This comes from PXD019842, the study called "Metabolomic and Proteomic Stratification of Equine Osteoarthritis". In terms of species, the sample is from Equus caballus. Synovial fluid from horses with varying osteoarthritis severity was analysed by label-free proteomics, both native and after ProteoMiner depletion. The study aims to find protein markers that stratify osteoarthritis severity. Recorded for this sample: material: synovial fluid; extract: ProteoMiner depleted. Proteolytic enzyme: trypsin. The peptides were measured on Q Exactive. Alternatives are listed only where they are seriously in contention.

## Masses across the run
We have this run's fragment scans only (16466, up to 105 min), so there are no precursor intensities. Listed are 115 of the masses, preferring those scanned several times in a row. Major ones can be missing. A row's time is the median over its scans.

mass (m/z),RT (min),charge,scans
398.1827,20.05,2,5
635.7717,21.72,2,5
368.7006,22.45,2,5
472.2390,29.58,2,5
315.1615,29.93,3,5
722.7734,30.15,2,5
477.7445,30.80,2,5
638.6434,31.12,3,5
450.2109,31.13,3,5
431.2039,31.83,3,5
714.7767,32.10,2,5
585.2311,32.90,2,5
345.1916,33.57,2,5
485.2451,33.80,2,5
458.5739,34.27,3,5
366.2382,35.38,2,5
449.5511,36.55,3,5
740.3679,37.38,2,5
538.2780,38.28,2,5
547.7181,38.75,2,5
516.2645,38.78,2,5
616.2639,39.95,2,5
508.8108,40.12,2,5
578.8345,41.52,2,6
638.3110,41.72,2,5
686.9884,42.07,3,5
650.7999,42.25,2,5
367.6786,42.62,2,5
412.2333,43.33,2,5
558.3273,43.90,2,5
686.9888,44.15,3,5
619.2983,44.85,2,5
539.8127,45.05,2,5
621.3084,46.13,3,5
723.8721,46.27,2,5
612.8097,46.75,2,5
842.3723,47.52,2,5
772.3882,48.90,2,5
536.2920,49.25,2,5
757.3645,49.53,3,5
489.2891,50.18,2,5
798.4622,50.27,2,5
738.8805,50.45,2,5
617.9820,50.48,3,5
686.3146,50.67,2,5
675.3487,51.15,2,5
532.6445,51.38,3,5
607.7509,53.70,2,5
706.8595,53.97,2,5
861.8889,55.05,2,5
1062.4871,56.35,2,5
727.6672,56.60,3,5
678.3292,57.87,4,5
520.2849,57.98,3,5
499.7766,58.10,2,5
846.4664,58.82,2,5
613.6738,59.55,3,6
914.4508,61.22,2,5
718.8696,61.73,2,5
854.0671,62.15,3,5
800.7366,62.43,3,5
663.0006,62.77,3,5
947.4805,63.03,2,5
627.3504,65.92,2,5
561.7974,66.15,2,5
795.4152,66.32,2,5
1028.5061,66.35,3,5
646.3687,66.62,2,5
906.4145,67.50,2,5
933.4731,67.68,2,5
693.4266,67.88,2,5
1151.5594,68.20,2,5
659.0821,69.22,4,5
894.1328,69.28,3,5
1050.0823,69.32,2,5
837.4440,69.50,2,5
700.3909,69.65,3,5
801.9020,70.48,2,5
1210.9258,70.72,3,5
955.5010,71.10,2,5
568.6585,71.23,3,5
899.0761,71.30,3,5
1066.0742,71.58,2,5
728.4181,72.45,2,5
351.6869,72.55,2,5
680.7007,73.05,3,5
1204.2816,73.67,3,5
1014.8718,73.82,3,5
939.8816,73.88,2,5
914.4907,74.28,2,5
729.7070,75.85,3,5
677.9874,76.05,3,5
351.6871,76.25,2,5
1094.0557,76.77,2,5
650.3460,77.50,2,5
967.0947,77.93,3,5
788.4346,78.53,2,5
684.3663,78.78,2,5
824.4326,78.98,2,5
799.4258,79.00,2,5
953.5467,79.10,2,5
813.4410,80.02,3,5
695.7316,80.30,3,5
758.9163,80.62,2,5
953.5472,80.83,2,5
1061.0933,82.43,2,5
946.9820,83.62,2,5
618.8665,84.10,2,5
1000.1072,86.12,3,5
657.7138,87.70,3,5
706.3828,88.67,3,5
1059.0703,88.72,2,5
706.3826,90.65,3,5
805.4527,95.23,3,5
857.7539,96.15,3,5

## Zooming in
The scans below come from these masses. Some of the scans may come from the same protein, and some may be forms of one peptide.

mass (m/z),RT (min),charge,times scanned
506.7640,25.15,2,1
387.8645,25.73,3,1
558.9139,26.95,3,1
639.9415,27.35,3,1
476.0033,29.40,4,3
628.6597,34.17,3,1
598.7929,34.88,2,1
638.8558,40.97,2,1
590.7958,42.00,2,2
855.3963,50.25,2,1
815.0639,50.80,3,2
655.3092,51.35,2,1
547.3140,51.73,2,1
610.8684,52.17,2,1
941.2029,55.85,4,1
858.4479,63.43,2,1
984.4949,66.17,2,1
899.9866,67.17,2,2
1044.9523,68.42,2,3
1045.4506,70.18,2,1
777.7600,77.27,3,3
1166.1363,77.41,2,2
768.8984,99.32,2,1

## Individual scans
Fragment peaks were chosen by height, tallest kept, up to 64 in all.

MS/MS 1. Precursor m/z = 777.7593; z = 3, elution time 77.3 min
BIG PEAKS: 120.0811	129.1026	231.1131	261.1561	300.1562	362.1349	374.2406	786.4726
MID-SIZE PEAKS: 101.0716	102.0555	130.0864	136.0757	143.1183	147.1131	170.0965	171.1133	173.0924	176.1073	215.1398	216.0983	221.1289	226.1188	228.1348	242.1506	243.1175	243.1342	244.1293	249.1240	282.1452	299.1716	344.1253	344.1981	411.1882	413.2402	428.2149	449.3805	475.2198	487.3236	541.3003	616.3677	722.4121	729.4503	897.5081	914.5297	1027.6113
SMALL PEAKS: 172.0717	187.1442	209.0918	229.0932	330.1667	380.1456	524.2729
Ranking:
#1 FTLEGSTNLNGGLLQGIEILNK, fairly high
Fragment assignments: y1+ 147.1131, y2+ 261.1561, y3+ 374.2406, y4+ 487.3236, y5+ 616.3677, y6+ 729.4503, y7+ 786.4726, y8+ 914.5297, y9+ 1027.6113, b2+ 249.1240, y1-H2O+ 129.1026, y1-NH3+ 130.0864, y2-NH3+ 244.1293, y8-NH3+ 897.5081, b2-H2O+ 231.1131, b3-H2O+ 344.1981, a2+ 221.1289, internal GL-CO 143.1183, internal GL 171.1133, internal NG 172.0717, internal TL-CO 187.1442, internal TL 215.1398, internal TN 216.0983, internal NL 228.1348, internal NGG 229.0932, internal LQ 242.1506, internal LE 243.1342, internal LEG-H2O 282.1452, internal LQG 299.1716, internal LEG 300.1562, internal GIEI 413.2402, internal QGIE 428.2149, Imm-Q 101.0716, Imm-E 102.0555, Imm-F 120.0811

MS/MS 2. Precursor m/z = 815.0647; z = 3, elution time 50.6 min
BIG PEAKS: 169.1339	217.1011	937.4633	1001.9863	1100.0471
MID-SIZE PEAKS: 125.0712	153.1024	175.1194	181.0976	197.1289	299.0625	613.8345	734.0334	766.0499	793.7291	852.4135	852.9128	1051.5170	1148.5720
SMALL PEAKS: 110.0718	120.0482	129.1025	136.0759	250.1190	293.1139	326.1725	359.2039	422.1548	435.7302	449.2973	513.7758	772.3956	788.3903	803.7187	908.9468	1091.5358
Ranking:
#1 M(+15.99)PPVEGIC(+57.02)TSESLGVGPGGSRPSR, high
Fragment assignments: y1+ 175.1194, y3+ 359.2039, y9++ 435.7302, y11++ 513.7758, y13++ 613.8345, y16++ 772.3956, y17++ 852.4135, y18++ 908.9468, y19++ 937.4633, y20++ 1001.9863, y21++ 1051.5170, y22++ 1100.0471, y23++ 1148.5720, y23+++ 766.0499, b2-CH4SO+ 181.0976, a1+ 120.0482, a2+ 217.1011, prec-CH4SO+++ 793.7291, internal PV-CO 169.1339, internal PV 197.1289, internal PVE 326.1725, y17++ 13C 852.9128

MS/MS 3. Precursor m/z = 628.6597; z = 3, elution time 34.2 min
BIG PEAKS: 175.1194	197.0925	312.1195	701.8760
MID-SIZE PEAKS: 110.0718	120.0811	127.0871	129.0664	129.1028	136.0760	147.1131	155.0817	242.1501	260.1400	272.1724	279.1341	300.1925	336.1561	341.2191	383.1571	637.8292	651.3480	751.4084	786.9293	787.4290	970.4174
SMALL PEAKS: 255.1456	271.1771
Ranking:
#1 VN(-17.03)DAVTNDRVQTTRPSK, low
Fragment assignments: y1+ 147.1131, y11++ 651.3480, y12++ 701.8760, y13++ 751.4084, y14++ 786.9293, b2+ 197.0925, b3+ 312.1195, b4+ 383.1571, y1-H2O+ 129.1028, y14++ 13C 787.4290

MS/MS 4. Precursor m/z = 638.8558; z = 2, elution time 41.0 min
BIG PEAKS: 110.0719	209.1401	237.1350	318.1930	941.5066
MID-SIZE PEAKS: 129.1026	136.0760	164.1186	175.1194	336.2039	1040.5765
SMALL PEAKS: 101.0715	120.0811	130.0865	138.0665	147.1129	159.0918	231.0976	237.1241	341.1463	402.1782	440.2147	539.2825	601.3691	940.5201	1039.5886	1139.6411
Ranking:
#1 HVVPNEVVVQ(+0.98)R, fairly high
#2 HVVPN(+0.98)EVVVQR, very low
These differ only in where the modification sits.
Fragment assignments (top candidate): y1+ 175.1194, y5+ 601.3691, y8+ 941.5066, y9+ 1040.5765, y10+ 1139.6411, b2+ 237.1350, b3+ 336.2039, b3-H2O+ 318.1930, a2+ 209.1401, internal PNE 341.1463, internal VPNE 440.2147, internal PNEVV 539.2825, Imm-H 110.0719

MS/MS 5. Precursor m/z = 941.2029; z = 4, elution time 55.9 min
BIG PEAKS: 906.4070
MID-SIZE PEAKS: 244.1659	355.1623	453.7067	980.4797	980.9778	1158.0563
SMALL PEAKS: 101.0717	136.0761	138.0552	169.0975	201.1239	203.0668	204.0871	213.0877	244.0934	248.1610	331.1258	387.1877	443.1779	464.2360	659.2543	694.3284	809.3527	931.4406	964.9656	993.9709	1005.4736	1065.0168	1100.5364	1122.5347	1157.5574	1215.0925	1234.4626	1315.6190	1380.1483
Ranking:
#1 (+57.02)-TLDPEHLGQNGVQREEVPAADLSDQVPDTESETK, very low
Fragment assignments: y2+ 248.1610, y4+ 464.2360, y6+ 694.3284, y7+ 809.3527, y8+ 906.4070, y8++ 453.7067, y9+ 1005.4736, b3+ 387.1877, b17++ 980.4797, b21++ 1157.5574, a2+ 244.1659, internal PA 169.0975, internal LS 201.1239, internal SD 203.0668, internal DP 213.0877, internal DQ 244.0934, internal SDQ 331.1258, internal PAAD 355.1623, internal PDTE 443.1779, internal PDTESE 659.2543, Imm-Q 101.0717, b17++ 13C 980.9778

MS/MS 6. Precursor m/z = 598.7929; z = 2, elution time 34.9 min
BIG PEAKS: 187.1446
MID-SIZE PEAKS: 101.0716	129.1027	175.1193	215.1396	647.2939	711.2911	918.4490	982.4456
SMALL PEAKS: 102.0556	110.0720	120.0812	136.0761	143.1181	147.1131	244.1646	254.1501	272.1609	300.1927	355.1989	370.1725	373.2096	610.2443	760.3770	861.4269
Ranking:
#1 TLGTITM(+15.99)QC(+57.02)R, high
Fragment assignments: y1+ 175.1193, y4+ 610.2443, y5+ 711.2911, y8+ 982.4456, b2+ 215.1396, b3+ 272.1609, b4+ 373.2096, y5-CH4SO+ 647.2939, y6-CH4SO+ 760.3770, y7-CH4SO+ 861.4269, y8-CH4SO+ 918.4490, b3-H2O+ 254.1501, b4-H2O+ 355.1989, a2+ 187.1446, a3+ 244.1646, Imm-Q 101.0716

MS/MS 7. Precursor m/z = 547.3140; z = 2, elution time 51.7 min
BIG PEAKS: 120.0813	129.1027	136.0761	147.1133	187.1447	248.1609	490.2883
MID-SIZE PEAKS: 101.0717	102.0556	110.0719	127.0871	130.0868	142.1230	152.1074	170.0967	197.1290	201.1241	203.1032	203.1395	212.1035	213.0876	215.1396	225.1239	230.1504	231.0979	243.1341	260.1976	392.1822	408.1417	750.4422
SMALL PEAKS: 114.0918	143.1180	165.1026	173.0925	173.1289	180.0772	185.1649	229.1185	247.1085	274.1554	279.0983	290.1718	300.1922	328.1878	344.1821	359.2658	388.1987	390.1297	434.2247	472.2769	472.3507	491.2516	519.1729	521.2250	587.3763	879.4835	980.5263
Ranking:
#1 LTQ(+0.98)YDLVIK, high
Fragment assignments: y1+ 147.1133, y2+ 260.1976, y3+ 359.2658, y4+ 472.3507, y5+ 587.3763, y6+ 750.4422, y7+ 879.4835, y8+ 980.5263, b2+ 215.1396, b3+ 344.1821, y1-H2O+ 129.1027, y1-NH3+ 130.0868, b2-H2O+ 197.1290, a2+ 187.1447, internal DLV 328.1878, internal YDL 392.1822, internal Q(+0.98)YD 408.1417, internal YDLV 491.2516, internal Q(+0.98)YDL 521.2250, Imm-Y 136.0761

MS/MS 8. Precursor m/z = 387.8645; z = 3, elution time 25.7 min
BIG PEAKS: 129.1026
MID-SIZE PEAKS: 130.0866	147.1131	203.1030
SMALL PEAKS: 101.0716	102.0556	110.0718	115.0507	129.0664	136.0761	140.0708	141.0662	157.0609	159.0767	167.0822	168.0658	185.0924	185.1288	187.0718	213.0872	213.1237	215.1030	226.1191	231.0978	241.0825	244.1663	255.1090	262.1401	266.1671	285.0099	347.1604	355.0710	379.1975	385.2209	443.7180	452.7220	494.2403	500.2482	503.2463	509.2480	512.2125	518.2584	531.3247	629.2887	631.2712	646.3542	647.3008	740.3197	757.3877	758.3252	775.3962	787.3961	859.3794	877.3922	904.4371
Ranking:
#1 KEEDEQQKK, high
Fragment assignments: y1+ 147.1131, y4+ 531.3247, y4++ 266.1671, y6+ 775.3962, y7+ 904.4371, y7++ 452.7220, y1-H2O+ 129.1026, y1-NH3+ 130.0866, y6-H2O+ 757.3877, y6-H2O++ 379.1975, y7-H2O++ 443.7180, b3-H2O++ 185.0924, internal QQK 385.2209, Imm-Q 101.0716, Imm-E 102.0556

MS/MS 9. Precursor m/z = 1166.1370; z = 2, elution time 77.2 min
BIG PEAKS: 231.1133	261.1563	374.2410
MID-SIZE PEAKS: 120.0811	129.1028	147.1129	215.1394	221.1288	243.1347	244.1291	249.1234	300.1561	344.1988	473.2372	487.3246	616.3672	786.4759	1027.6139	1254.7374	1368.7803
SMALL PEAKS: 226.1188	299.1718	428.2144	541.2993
Same neutral mass as scan 1, at another charge and at about the same time. Recurring here: that scan's b2+, y1+, y2+, y3+, y4+, y5+, y7+ and y9+.
Ranking:
#1 FTLEGSTNLNGGLLQGIEILNK, fairly high
Fragment assignments: y1+ 147.1129, y2+ 261.1563, y3+ 374.2410, y4+ 487.3246, y5+ 616.3672, y7+ 786.4759, y9+ 1027.6139, y12+ 1254.7374, y13+ 1368.7803, b2+ 249.1234, y1-H2O+ 129.1028, y2-NH3+ 244.1291, b2-H2O+ 231.1133, b3-H2O+ 344.1988, b4-H2O+ 473.2372, a2+ 221.1288, internal TL 215.1394, internal LE 243.1347, internal LQG 299.1718, internal LEG 300.1561, internal QGIE 428.2144, Imm-F 120.0811

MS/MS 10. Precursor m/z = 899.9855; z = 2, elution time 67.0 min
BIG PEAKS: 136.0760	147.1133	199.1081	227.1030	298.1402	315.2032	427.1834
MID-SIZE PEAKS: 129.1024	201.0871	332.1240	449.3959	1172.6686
Ranking:
#1 PEAELSPASVYNLLPAK, fairly high
Fragment assignments: y1+ 147.1133, y3+ 315.2032, y11+ 1172.6686, b2+ 227.1030, b3+ 298.1402, b4+ 427.1834, y1-H2O+ 129.1024, a2+ 199.1081, internal EA 201.0871, Imm-Y 136.0760

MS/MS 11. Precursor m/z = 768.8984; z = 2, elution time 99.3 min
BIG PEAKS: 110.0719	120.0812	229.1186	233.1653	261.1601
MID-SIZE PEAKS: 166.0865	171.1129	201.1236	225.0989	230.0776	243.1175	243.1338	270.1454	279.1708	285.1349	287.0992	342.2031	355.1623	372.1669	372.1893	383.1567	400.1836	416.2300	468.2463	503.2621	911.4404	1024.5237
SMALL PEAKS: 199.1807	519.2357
Ranking:
#1 IGNDLLNFFSHFI, high
Fragment assignments: y2+ 279.1708, y3+ 416.2300, y4+ 503.2621, y7+ 911.4404, y8+ 1024.5237, b2+ 171.1129, b4+ 400.1836, y2-H2O+ 261.1601, b4-NH3+ 383.1567, a4+ 372.1893, internal GND 287.0992, internal DLL 342.2031, internal FSH 372.1669, internal FFSH 519.2357, Imm-H 110.0719, Imm-F 120.0812

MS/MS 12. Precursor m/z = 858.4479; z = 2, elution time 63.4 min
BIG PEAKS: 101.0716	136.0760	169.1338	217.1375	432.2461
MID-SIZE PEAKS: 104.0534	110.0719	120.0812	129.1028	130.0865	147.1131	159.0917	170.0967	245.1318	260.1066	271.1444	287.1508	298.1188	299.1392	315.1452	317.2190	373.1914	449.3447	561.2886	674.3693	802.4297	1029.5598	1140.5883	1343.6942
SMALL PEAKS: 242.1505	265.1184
Ranking:
#1 IMQWQNIQLEN(+0.98)GLK, high
Fragment assignments: y1+ 147.1131, y3+ 317.2190, y4+ 432.2461, y5+ 561.2886, y6+ 674.3693, y7+ 802.4297, y9+ 1029.5598, y11+ 1343.6942, b2+ 245.1318, b3+ 373.1914, y1-H2O+ 129.1028, y1-NH3+ 130.0865, y10-NH3+ 1140.5883, a2+ 217.1375, internal IQ 242.1505, internal MQ 260.1066, internal QW-CO 287.1508, internal QW 315.1452, Imm-Q 101.0716, Imm-M 104.0534, Imm-W 159.0917

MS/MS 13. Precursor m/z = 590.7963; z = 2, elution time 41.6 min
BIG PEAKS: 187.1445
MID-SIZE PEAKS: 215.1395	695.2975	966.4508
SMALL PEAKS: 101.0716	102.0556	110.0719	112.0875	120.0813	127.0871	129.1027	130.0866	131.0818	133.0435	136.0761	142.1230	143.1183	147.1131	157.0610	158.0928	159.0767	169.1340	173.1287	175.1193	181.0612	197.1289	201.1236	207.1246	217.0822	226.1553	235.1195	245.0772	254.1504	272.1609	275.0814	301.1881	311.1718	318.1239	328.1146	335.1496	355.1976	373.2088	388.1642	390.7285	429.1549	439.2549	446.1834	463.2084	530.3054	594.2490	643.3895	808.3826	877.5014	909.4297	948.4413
Against scan 6, this peptide measures about 15.99 Da lighter. Shared peaks include that scan's b2+, b3+, b4+ and y1+. Moved by the same mass: that scan's y4+ to 594.2490, y5+ to 695.2975, y8+ to 966.4508.
Ranking:
#1 TLGTITMQC(+57.02)R, high
Fragment assignments: y1+ 175.1193, y2+ 335.1496, y3+ 463.2084, y4+ 594.2490, y5+ 695.2975, y6+ 808.3826, y7+ 909.4297, y8+ 966.4508, b2+ 215.1395, b3+ 272.1609, b4+ 373.2088, y1-NH3+ 158.0928, y2-NH3+ 318.1239, y3-NH3+ 446.1834, y8-H2O+ 948.4413, b2-H2O+ 197.1289, b3-H2O+ 254.1504, b4-H2O+ 355.1976, a2+ 187.1445, internal GT-CO 131.0818, internal GT 159.0767, Imm-Q 101.0716, Imm-R-NH3 112.0875, Imm-C(cam) 133.0435

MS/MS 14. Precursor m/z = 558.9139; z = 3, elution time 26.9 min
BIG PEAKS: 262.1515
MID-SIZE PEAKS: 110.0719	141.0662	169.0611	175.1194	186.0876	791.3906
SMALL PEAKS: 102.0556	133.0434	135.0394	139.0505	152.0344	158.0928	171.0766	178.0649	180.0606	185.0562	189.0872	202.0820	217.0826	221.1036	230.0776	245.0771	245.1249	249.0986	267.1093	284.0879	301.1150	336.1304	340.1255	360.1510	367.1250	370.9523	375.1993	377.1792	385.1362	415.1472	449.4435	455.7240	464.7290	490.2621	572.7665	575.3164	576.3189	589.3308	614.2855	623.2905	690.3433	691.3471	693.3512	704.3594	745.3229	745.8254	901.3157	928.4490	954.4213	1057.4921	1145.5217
Ranking:
#1 ANDETSEHSDVIDSR, high
Fragment assignments: y1+ 175.1194, y2+ 262.1515, y3+ 377.1792, y4+ 490.2621, y5+ 589.3308, y6+ 704.3594, y7+ 791.3906, y8+ 928.4490, y8++ 464.7290, y9+ 1057.4921, y10++ 572.7665, y11++ 623.2905, y13++ 745.3229, b2+ 186.0876, b3+ 301.1150, y2-NH3+ 245.1249, y3-NH3+ 360.1510, y8-H2O++ 455.7240, y11-H2O++ 614.2855, b2-NH3+ 169.0611, b3-NH3+ 284.0879, a2+ 158.0928, internal TS-H2O 171.0766, internal TS 189.0872, internal ND-CO 202.0820, internal SE 217.0826, internal ND 230.0776, internal DE 245.0771, internal EH-H2O 249.0986, internal EH 267.1093, internal HSD 340.1255, Imm-E 102.0556, Imm-H 110.0719, y13++ 13C 745.8254

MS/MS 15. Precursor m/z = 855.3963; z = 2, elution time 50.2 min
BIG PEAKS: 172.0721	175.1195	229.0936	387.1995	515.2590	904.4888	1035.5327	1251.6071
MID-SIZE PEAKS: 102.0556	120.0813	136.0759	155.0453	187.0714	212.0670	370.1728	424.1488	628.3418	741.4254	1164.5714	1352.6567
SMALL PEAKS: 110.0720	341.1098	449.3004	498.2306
Ranking:
#1 NGGETSEMYLIQPDR, high
Fragment assignments: y1+ 175.1195, y3+ 387.1995, y4+ 515.2590, y5+ 628.3418, y6+ 741.4254, y7+ 904.4888, y8+ 1035.5327, y9+ 1164.5714, y10+ 1251.6071, y11+ 1352.6567, b2+ 172.0721, b3+ 229.0936, y3-NH3+ 370.1728, y4-NH3+ 498.2306, b2-NH3+ 155.0453, b3-NH3+ 212.0670, b4-NH3+ 341.1098, internal GE 187.0714, Imm-E 102.0556, Imm-Y 136.0759

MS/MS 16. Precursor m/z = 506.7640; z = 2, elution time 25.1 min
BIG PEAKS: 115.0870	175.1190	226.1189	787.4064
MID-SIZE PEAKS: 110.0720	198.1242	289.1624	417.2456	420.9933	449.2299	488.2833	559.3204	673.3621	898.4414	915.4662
Ranking:
#1 PQNNAALER, high
Fragment assignments: y1+ 175.1190, y3+ 417.2456, y4+ 488.2833, y5+ 559.3204, y6+ 673.3621, y7+ 787.4064, y8+ 915.4662, b2+ 226.1189, y8-NH3+ 898.4414, y8-H2O++ 449.2299, a2+ 198.1242

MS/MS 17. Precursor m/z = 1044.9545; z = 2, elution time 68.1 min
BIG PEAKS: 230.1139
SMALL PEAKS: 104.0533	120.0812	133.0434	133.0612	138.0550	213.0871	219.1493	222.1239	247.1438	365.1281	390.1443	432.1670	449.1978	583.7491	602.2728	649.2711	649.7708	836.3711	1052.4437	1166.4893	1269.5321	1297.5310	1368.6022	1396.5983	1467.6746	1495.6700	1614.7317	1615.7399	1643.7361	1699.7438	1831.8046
Ranking:
#1 C(+57.02)RDLGSFSENMVVFGC(+57.02)PN, high
Fragment assignments: y1+ 133.0612, y2+ 230.1139, y3+ 390.1443, b3+ 432.1670, b5+ 602.2728, b7+ 836.3711, b9+ 1052.4437, b10+ 1166.4893, b10++ 583.7491, b11+ 1297.5310, b11++ 649.2711, b12+ 1396.5983, b13+ 1495.6700, b15+ 1699.7438, y2-NH3+ 213.0871, a1+ 133.0434, a11+ 1269.5321, a12+ 1368.6022, a13+ 1467.6746, internal VF-CO 219.1493, internal VF 247.1438, internal FGC(+57.02) 365.1281, Imm-M 104.0533, Imm-F 120.0812, b11++ 13C 649.7708

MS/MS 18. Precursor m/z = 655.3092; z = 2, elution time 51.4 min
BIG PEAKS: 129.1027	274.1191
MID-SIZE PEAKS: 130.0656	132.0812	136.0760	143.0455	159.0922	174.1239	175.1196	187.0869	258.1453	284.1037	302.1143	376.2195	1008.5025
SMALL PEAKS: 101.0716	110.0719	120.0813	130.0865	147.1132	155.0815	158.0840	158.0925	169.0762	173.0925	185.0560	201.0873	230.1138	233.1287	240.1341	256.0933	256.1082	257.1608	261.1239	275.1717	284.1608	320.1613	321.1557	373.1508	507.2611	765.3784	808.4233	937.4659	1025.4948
Ranking:
#1 DWAESTLMTQK, high
Fragment assignments: y1+ 147.1132, y2+ 275.1717, y3+ 376.2195, y4+ 507.2611, y7+ 808.4233, y8+ 937.4659, y9+ 1008.5025, b2+ 302.1143, b3+ 373.1508, y1-H2O+ 129.1027, y1-NH3+ 130.0865, y2-H2O+ 257.1608, y2-NH3+ 258.1453, b2-H2O+ 284.1037, a2+ 274.1191, Imm-Q 101.0716, Imm-W 159.0922

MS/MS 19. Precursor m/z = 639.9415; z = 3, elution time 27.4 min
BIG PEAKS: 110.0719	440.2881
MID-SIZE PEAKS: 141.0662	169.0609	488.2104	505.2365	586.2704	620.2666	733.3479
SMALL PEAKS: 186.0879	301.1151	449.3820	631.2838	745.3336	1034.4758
Against scan 14, this peptide measures about 243.08 Da heavier. Shared peaks include that scan's b2+ and b3+. Moved by the same mass, divided by the ion's charge: scan 14's y2+ to 505.2365 (y4+ here), y3+ to 620.2666 (y5+ here), y4+ to 733.3479 (y6+ here), y7+ to 1034.4758 (y9+ here), y8++ to 586.2704 (y10++ here).
Ranking:
#1 ANDETSEHSDVIDSREN, fairly high
Fragment assignments: y4+ 505.2365, y5+ 620.2666, y6+ 733.3479, y9+ 1034.4758, y10++ 586.2704, b2+ 186.0879, b3+ 301.1151, y4-NH3+ 488.2104, b2-NH3+ 169.0609, Imm-H 110.0719

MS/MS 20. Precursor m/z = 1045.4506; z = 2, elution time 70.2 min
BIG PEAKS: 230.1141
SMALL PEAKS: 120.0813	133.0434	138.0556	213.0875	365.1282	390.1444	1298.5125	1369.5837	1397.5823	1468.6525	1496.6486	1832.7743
Against scan 17, this peptide measures about 0.99 Da heavier. The peaks in common include that scan's y2+ and y3+. Moved by the same mass: that scan's b11+ to 1298.5125, b12+ to 1397.5823, b13+ to 1496.6486.
Ranking:
#1 C(+57.02)RDLGSFSEN(+0.98)MVVFGC(+57.02)PN, medium
Fragment assignments: y2+ 230.1141, y3+ 390.1444, b11+ 1298.5125, b12+ 1397.5823, b13+ 1496.6486, y2-NH3+ 213.0875, a1+ 133.0434, a12+ 1369.5837, a13+ 1468.6525, internal FGC(+57.02) 365.1282, Imm-F 120.0813

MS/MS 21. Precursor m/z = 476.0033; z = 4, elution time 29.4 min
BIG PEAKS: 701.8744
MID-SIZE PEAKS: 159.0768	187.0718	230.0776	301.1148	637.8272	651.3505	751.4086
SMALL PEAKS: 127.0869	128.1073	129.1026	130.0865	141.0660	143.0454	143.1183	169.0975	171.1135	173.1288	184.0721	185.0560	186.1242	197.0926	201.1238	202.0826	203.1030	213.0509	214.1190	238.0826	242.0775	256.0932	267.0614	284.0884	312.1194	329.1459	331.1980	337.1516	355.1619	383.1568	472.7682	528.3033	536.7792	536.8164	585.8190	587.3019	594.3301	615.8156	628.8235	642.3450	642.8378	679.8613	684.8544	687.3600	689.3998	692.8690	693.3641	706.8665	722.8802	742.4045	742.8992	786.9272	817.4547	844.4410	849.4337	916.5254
Ranking:
#1 VNDAVTNDRVQTTRPSK, high
Fragment assignments: y3+ 331.1980, y6+ 689.3998, y7+ 817.4547, y8+ 916.5254, y9++ 536.8164, y10++ 594.3301, y11++ 651.3505, y12++ 701.8744, y13++ 751.4086, y14++ 786.9272, y15++ 844.4410, b2+ 214.1190, b3+ 329.1459, y1-H2O+ 129.1026, y1-NH3+ 130.0865, y9-NH3++ 528.3033, y10-NH3++ 585.8190, y11-H2O++ 642.3450, y11-NH3++ 642.8378, y12-H2O++ 692.8690, y12-NH3++ 693.3641, y13-H2O++ 742.4045, y13-NH3++ 742.8992, b2-NH3+ 197.0926, b3-NH3+ 312.1194, b4-NH3+ 383.1568, a2+ 186.1242, internal AV-CO 143.1183, internal DA-CO 159.0768, internal AV 171.1135, internal VT-CO 173.1288, internal DA 187.0718, internal VT 201.1238, internal ND-CO 202.0826, internal TT 203.1030, internal ND 230.0776, internal NDA 301.1148

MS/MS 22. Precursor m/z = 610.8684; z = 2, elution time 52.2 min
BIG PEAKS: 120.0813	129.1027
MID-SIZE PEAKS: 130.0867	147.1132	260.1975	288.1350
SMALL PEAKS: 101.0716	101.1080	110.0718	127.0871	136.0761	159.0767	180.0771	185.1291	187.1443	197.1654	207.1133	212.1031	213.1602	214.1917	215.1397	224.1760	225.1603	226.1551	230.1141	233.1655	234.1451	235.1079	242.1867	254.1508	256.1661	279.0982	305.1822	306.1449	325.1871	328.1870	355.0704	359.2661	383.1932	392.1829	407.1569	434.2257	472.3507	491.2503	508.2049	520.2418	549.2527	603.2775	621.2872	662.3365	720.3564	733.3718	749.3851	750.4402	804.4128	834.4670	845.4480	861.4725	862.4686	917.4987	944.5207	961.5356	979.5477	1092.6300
Compared with scan 7, the neutral mass is about 127.11 Da heavier. Recurring here: that scan's y1+, y2+, y3+, y4+ and y6+.
Ranking:
#1 KLTQYDLVIK, high
Fragment assignments: y1+ 147.1132, y2+ 260.1975, y3+ 359.2661, y4+ 472.3507, y6+ 750.4402, y8+ 979.5477, y9+ 1092.6300, b2+ 242.1867, b6+ 749.3851, b7+ 862.4686, b8+ 961.5356, y1-H2O+ 129.1027, y1-NH3+ 130.0867, y7-NH3+ 861.4725, b2-H2O+ 224.1760, b2-NH3+ 225.1603, b7-NH3+ 845.4480, a1+ 101.1080, a2+ 214.1917, internal DLV 328.1870, internal YDL 392.1829, internal QYD 407.1569, internal YDLV 491.2503, internal TQYD 508.2049, internal QYDL 520.2418, Imm-Q 101.0716, Imm-Y 136.0761
Another precursor seems to contribute: ASFLAAIDEASK, 2+, precursor 611.82. Ions: b2+ 159.0767, y2+ 234.1451, y3+ 305.1822, b3+ 306.1449, y4+ 434.2257, y5+ 549.2527, y6+ 662.3365, y7+ 733.3718, y8+ 804.4128, y9+ 917.4987

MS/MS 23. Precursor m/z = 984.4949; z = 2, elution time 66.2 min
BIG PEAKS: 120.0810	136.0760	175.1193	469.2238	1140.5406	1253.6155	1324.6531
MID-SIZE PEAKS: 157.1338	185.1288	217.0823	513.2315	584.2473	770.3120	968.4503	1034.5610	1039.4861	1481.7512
Ranking:
#1 AISESGVALTAVVADDYMR, high
Fragment assignments: y1+ 175.1193, y3+ 469.2238, y4+ 584.2473, y6+ 770.3120, y8+ 968.4503, y9+ 1039.4861, y10+ 1140.5406, y11+ 1253.6155, y12+ 1324.6531, b2+ 185.1288, b16-H2O+ 1481.7512, a2+ 157.1338, internal SE 217.0823, Imm-Y 136.0760

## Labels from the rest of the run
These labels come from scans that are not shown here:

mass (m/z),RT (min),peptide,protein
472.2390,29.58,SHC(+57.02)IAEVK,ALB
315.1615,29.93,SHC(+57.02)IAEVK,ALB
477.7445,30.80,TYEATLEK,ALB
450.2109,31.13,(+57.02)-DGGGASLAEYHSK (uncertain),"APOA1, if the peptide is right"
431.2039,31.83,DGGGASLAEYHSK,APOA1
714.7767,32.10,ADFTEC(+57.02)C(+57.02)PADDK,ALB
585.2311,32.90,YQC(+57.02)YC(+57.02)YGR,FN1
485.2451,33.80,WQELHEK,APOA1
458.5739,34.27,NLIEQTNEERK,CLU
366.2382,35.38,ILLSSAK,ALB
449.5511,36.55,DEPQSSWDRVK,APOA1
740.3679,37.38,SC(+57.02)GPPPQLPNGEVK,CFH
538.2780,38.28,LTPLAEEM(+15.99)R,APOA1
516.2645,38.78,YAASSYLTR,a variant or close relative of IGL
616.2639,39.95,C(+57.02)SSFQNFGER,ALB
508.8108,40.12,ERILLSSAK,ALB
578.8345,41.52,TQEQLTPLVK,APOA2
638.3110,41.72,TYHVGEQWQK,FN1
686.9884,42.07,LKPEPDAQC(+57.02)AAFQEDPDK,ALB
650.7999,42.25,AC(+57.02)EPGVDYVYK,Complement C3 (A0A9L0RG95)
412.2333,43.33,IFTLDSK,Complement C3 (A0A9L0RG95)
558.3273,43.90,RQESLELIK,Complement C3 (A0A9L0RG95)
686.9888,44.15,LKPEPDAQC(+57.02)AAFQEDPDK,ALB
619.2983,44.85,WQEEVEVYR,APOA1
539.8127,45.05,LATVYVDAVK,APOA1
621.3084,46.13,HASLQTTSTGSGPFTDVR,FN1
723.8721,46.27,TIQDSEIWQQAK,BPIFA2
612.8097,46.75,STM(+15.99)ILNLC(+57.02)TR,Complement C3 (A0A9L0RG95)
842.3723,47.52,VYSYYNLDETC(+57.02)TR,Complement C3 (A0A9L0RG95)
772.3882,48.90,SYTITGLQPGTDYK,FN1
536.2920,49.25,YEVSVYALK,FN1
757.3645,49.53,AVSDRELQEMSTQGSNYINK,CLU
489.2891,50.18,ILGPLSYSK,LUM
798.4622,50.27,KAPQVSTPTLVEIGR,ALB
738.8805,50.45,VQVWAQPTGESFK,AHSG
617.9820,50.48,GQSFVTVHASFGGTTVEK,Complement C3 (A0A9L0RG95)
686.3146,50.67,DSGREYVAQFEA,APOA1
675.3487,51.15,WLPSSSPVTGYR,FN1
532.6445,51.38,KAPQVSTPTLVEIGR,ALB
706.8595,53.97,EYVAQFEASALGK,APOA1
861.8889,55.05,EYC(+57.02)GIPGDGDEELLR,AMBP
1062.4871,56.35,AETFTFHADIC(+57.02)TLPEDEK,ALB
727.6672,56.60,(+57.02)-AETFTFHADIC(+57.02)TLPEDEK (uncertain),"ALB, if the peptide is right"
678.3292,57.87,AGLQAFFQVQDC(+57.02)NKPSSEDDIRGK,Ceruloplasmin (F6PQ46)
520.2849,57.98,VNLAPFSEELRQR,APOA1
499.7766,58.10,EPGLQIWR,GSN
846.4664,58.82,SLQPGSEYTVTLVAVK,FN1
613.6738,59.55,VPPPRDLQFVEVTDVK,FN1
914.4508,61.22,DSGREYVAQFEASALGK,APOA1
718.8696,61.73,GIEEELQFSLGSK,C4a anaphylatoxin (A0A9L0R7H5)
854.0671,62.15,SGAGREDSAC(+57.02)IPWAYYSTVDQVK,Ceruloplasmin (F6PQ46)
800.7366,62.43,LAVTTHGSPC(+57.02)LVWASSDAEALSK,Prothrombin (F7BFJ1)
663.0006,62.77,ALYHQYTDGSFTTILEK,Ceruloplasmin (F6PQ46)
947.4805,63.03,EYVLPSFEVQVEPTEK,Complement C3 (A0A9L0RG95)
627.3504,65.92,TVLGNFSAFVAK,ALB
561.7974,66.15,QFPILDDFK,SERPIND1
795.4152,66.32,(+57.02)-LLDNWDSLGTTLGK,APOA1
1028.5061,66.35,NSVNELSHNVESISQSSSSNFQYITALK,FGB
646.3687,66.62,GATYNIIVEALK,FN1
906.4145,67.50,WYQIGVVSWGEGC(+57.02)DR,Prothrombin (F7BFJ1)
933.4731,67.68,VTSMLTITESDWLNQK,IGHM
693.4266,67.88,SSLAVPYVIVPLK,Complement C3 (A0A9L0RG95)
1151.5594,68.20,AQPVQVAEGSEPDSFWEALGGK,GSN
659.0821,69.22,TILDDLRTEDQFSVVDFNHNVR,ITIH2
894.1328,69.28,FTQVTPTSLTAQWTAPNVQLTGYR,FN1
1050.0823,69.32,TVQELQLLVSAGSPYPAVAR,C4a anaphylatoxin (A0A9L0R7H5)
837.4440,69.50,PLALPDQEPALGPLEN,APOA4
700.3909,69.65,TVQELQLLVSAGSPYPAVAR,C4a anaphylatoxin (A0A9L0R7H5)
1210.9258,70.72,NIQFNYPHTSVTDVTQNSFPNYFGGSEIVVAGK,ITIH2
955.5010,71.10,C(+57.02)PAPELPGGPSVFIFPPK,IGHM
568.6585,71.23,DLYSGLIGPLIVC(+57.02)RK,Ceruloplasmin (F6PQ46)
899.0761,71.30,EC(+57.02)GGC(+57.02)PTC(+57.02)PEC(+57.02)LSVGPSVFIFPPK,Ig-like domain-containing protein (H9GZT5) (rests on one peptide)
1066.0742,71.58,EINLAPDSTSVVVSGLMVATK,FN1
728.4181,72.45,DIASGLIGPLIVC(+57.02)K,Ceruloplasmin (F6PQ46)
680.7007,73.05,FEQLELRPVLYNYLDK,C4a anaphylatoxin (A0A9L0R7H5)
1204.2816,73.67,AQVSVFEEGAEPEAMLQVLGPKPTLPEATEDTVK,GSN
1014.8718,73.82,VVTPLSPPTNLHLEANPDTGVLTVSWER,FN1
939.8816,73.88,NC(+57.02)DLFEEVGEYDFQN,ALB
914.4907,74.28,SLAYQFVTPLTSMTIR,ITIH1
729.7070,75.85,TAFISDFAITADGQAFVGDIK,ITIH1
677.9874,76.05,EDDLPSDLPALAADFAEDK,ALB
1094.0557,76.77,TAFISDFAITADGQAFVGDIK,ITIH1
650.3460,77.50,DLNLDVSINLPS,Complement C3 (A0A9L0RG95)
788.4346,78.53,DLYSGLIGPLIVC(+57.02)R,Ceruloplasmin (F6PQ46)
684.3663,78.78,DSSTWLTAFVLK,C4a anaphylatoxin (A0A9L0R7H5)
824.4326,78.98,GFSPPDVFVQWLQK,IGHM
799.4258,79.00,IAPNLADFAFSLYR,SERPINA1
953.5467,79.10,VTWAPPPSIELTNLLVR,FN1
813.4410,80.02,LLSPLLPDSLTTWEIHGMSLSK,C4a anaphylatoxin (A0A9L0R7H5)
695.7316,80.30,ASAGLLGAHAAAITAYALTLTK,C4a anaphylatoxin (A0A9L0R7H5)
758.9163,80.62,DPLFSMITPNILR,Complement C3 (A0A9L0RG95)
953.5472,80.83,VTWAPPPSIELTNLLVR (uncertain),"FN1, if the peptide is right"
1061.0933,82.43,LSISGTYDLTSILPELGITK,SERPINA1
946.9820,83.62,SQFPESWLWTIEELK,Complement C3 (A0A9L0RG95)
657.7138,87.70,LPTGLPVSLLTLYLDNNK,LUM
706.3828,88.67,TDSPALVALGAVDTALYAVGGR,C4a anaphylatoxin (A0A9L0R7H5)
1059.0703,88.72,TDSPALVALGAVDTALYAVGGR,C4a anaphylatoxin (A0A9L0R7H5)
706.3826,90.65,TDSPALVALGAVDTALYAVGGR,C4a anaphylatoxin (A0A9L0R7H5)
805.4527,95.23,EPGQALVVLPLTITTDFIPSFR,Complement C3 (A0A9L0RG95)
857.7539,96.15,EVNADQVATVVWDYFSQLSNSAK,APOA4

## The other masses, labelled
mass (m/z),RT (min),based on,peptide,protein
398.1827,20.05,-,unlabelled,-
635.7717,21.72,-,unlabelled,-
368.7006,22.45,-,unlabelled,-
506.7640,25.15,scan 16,PQNNAALER,CLIC5
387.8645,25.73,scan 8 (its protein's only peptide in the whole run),KEEDEQQKK,RBM23 (rests on one peptide)
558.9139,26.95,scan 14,ANDETSEHSDVIDSR,SPP1
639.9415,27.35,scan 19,ANDETSEHSDVIDSREN,SPP1
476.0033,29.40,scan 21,VNDAVTNDRVQTTRPSK,a variant or close relative of IGL
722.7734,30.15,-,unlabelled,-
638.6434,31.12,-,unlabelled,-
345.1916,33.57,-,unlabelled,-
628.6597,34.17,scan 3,VN(-17.03)DAVTNDRVQTTRPSK (only a guess),"a variant or close relative of IGL, if the peptide is right"
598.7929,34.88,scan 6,TLGTITM(+15.99)QC(+57.02)R,CFH
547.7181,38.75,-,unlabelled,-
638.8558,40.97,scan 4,HVVPNEVVVQ(+0.98)R (site uncertain),GSN
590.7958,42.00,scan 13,TLGTITMQC(+57.02)R,CFH
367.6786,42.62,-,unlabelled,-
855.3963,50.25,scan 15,NGGETSEMYLIQPDR,FGB
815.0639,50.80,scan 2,M(+15.99)PPVEGIC(+57.02)TSESLGVGPGGSRPSR,Complement C5 (A0A9L0RMF3)
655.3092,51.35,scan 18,DWAESTLMTQK,F10
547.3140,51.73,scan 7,LTQ(+0.98)YDLVIK,ITIH1
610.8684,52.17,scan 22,KLTQYDLVIK,ITIH1
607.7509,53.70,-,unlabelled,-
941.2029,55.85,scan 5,(+57.02)-TLDPEHLGQNGVQREEVPAADLSDQVPDTESETK (only a guess),"Complement C3 (A0A9L0RG95), if the peptide is right"
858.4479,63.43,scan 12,IMQWQNIQLEN(+0.98)GLK,A2M
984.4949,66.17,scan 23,AISESGVALTAVVADDYMR,Carboxylic ester hydrolase (A0A9L0SFT5)
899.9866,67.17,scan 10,PEAELSPASVYNLLPAK,A2M
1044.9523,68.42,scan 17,C(+57.02)RDLGSFSENMVVFGC(+57.02)PN,Complement C3 (A0A9L0RG95)
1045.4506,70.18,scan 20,C(+57.02)RDLGSFSEN(+0.98)MVVFGC(+57.02)PN (uncertain),"Complement C3 (A0A9L0RG95), if the peptide is right"
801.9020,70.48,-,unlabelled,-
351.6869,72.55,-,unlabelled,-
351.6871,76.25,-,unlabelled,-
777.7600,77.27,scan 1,FTLEGSTNLNGGLLQGIEILNK,ITIH1
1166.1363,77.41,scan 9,FTLEGSTNLNGGLLQGIEILNK,ITIH1
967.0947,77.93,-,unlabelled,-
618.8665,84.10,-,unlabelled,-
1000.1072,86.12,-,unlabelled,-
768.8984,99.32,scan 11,IGNDLLNFFSHFI,APOA2

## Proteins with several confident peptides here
- Scans 1, 7, 9 and 22: 3 peptides of Inter-alpha-trypsin inhibitor heavy chain H1 (ITIH1, A0A9L0S1S1). These scans cover residues 170-179 and 361-382 of its 908 residues.
- Scans 10 and 12: 2 peptides of Alpha-2-macroglobulin (A2M, F6QAD8). These scans cover residues 175-188 and 611-627 of its 1467 residues.
- Scans 14 and 19: 2 peptides of Secreted phosphoprotein 1 (SPP1, F7AYC1). These scans cover residues 249-265 of its 313 residues.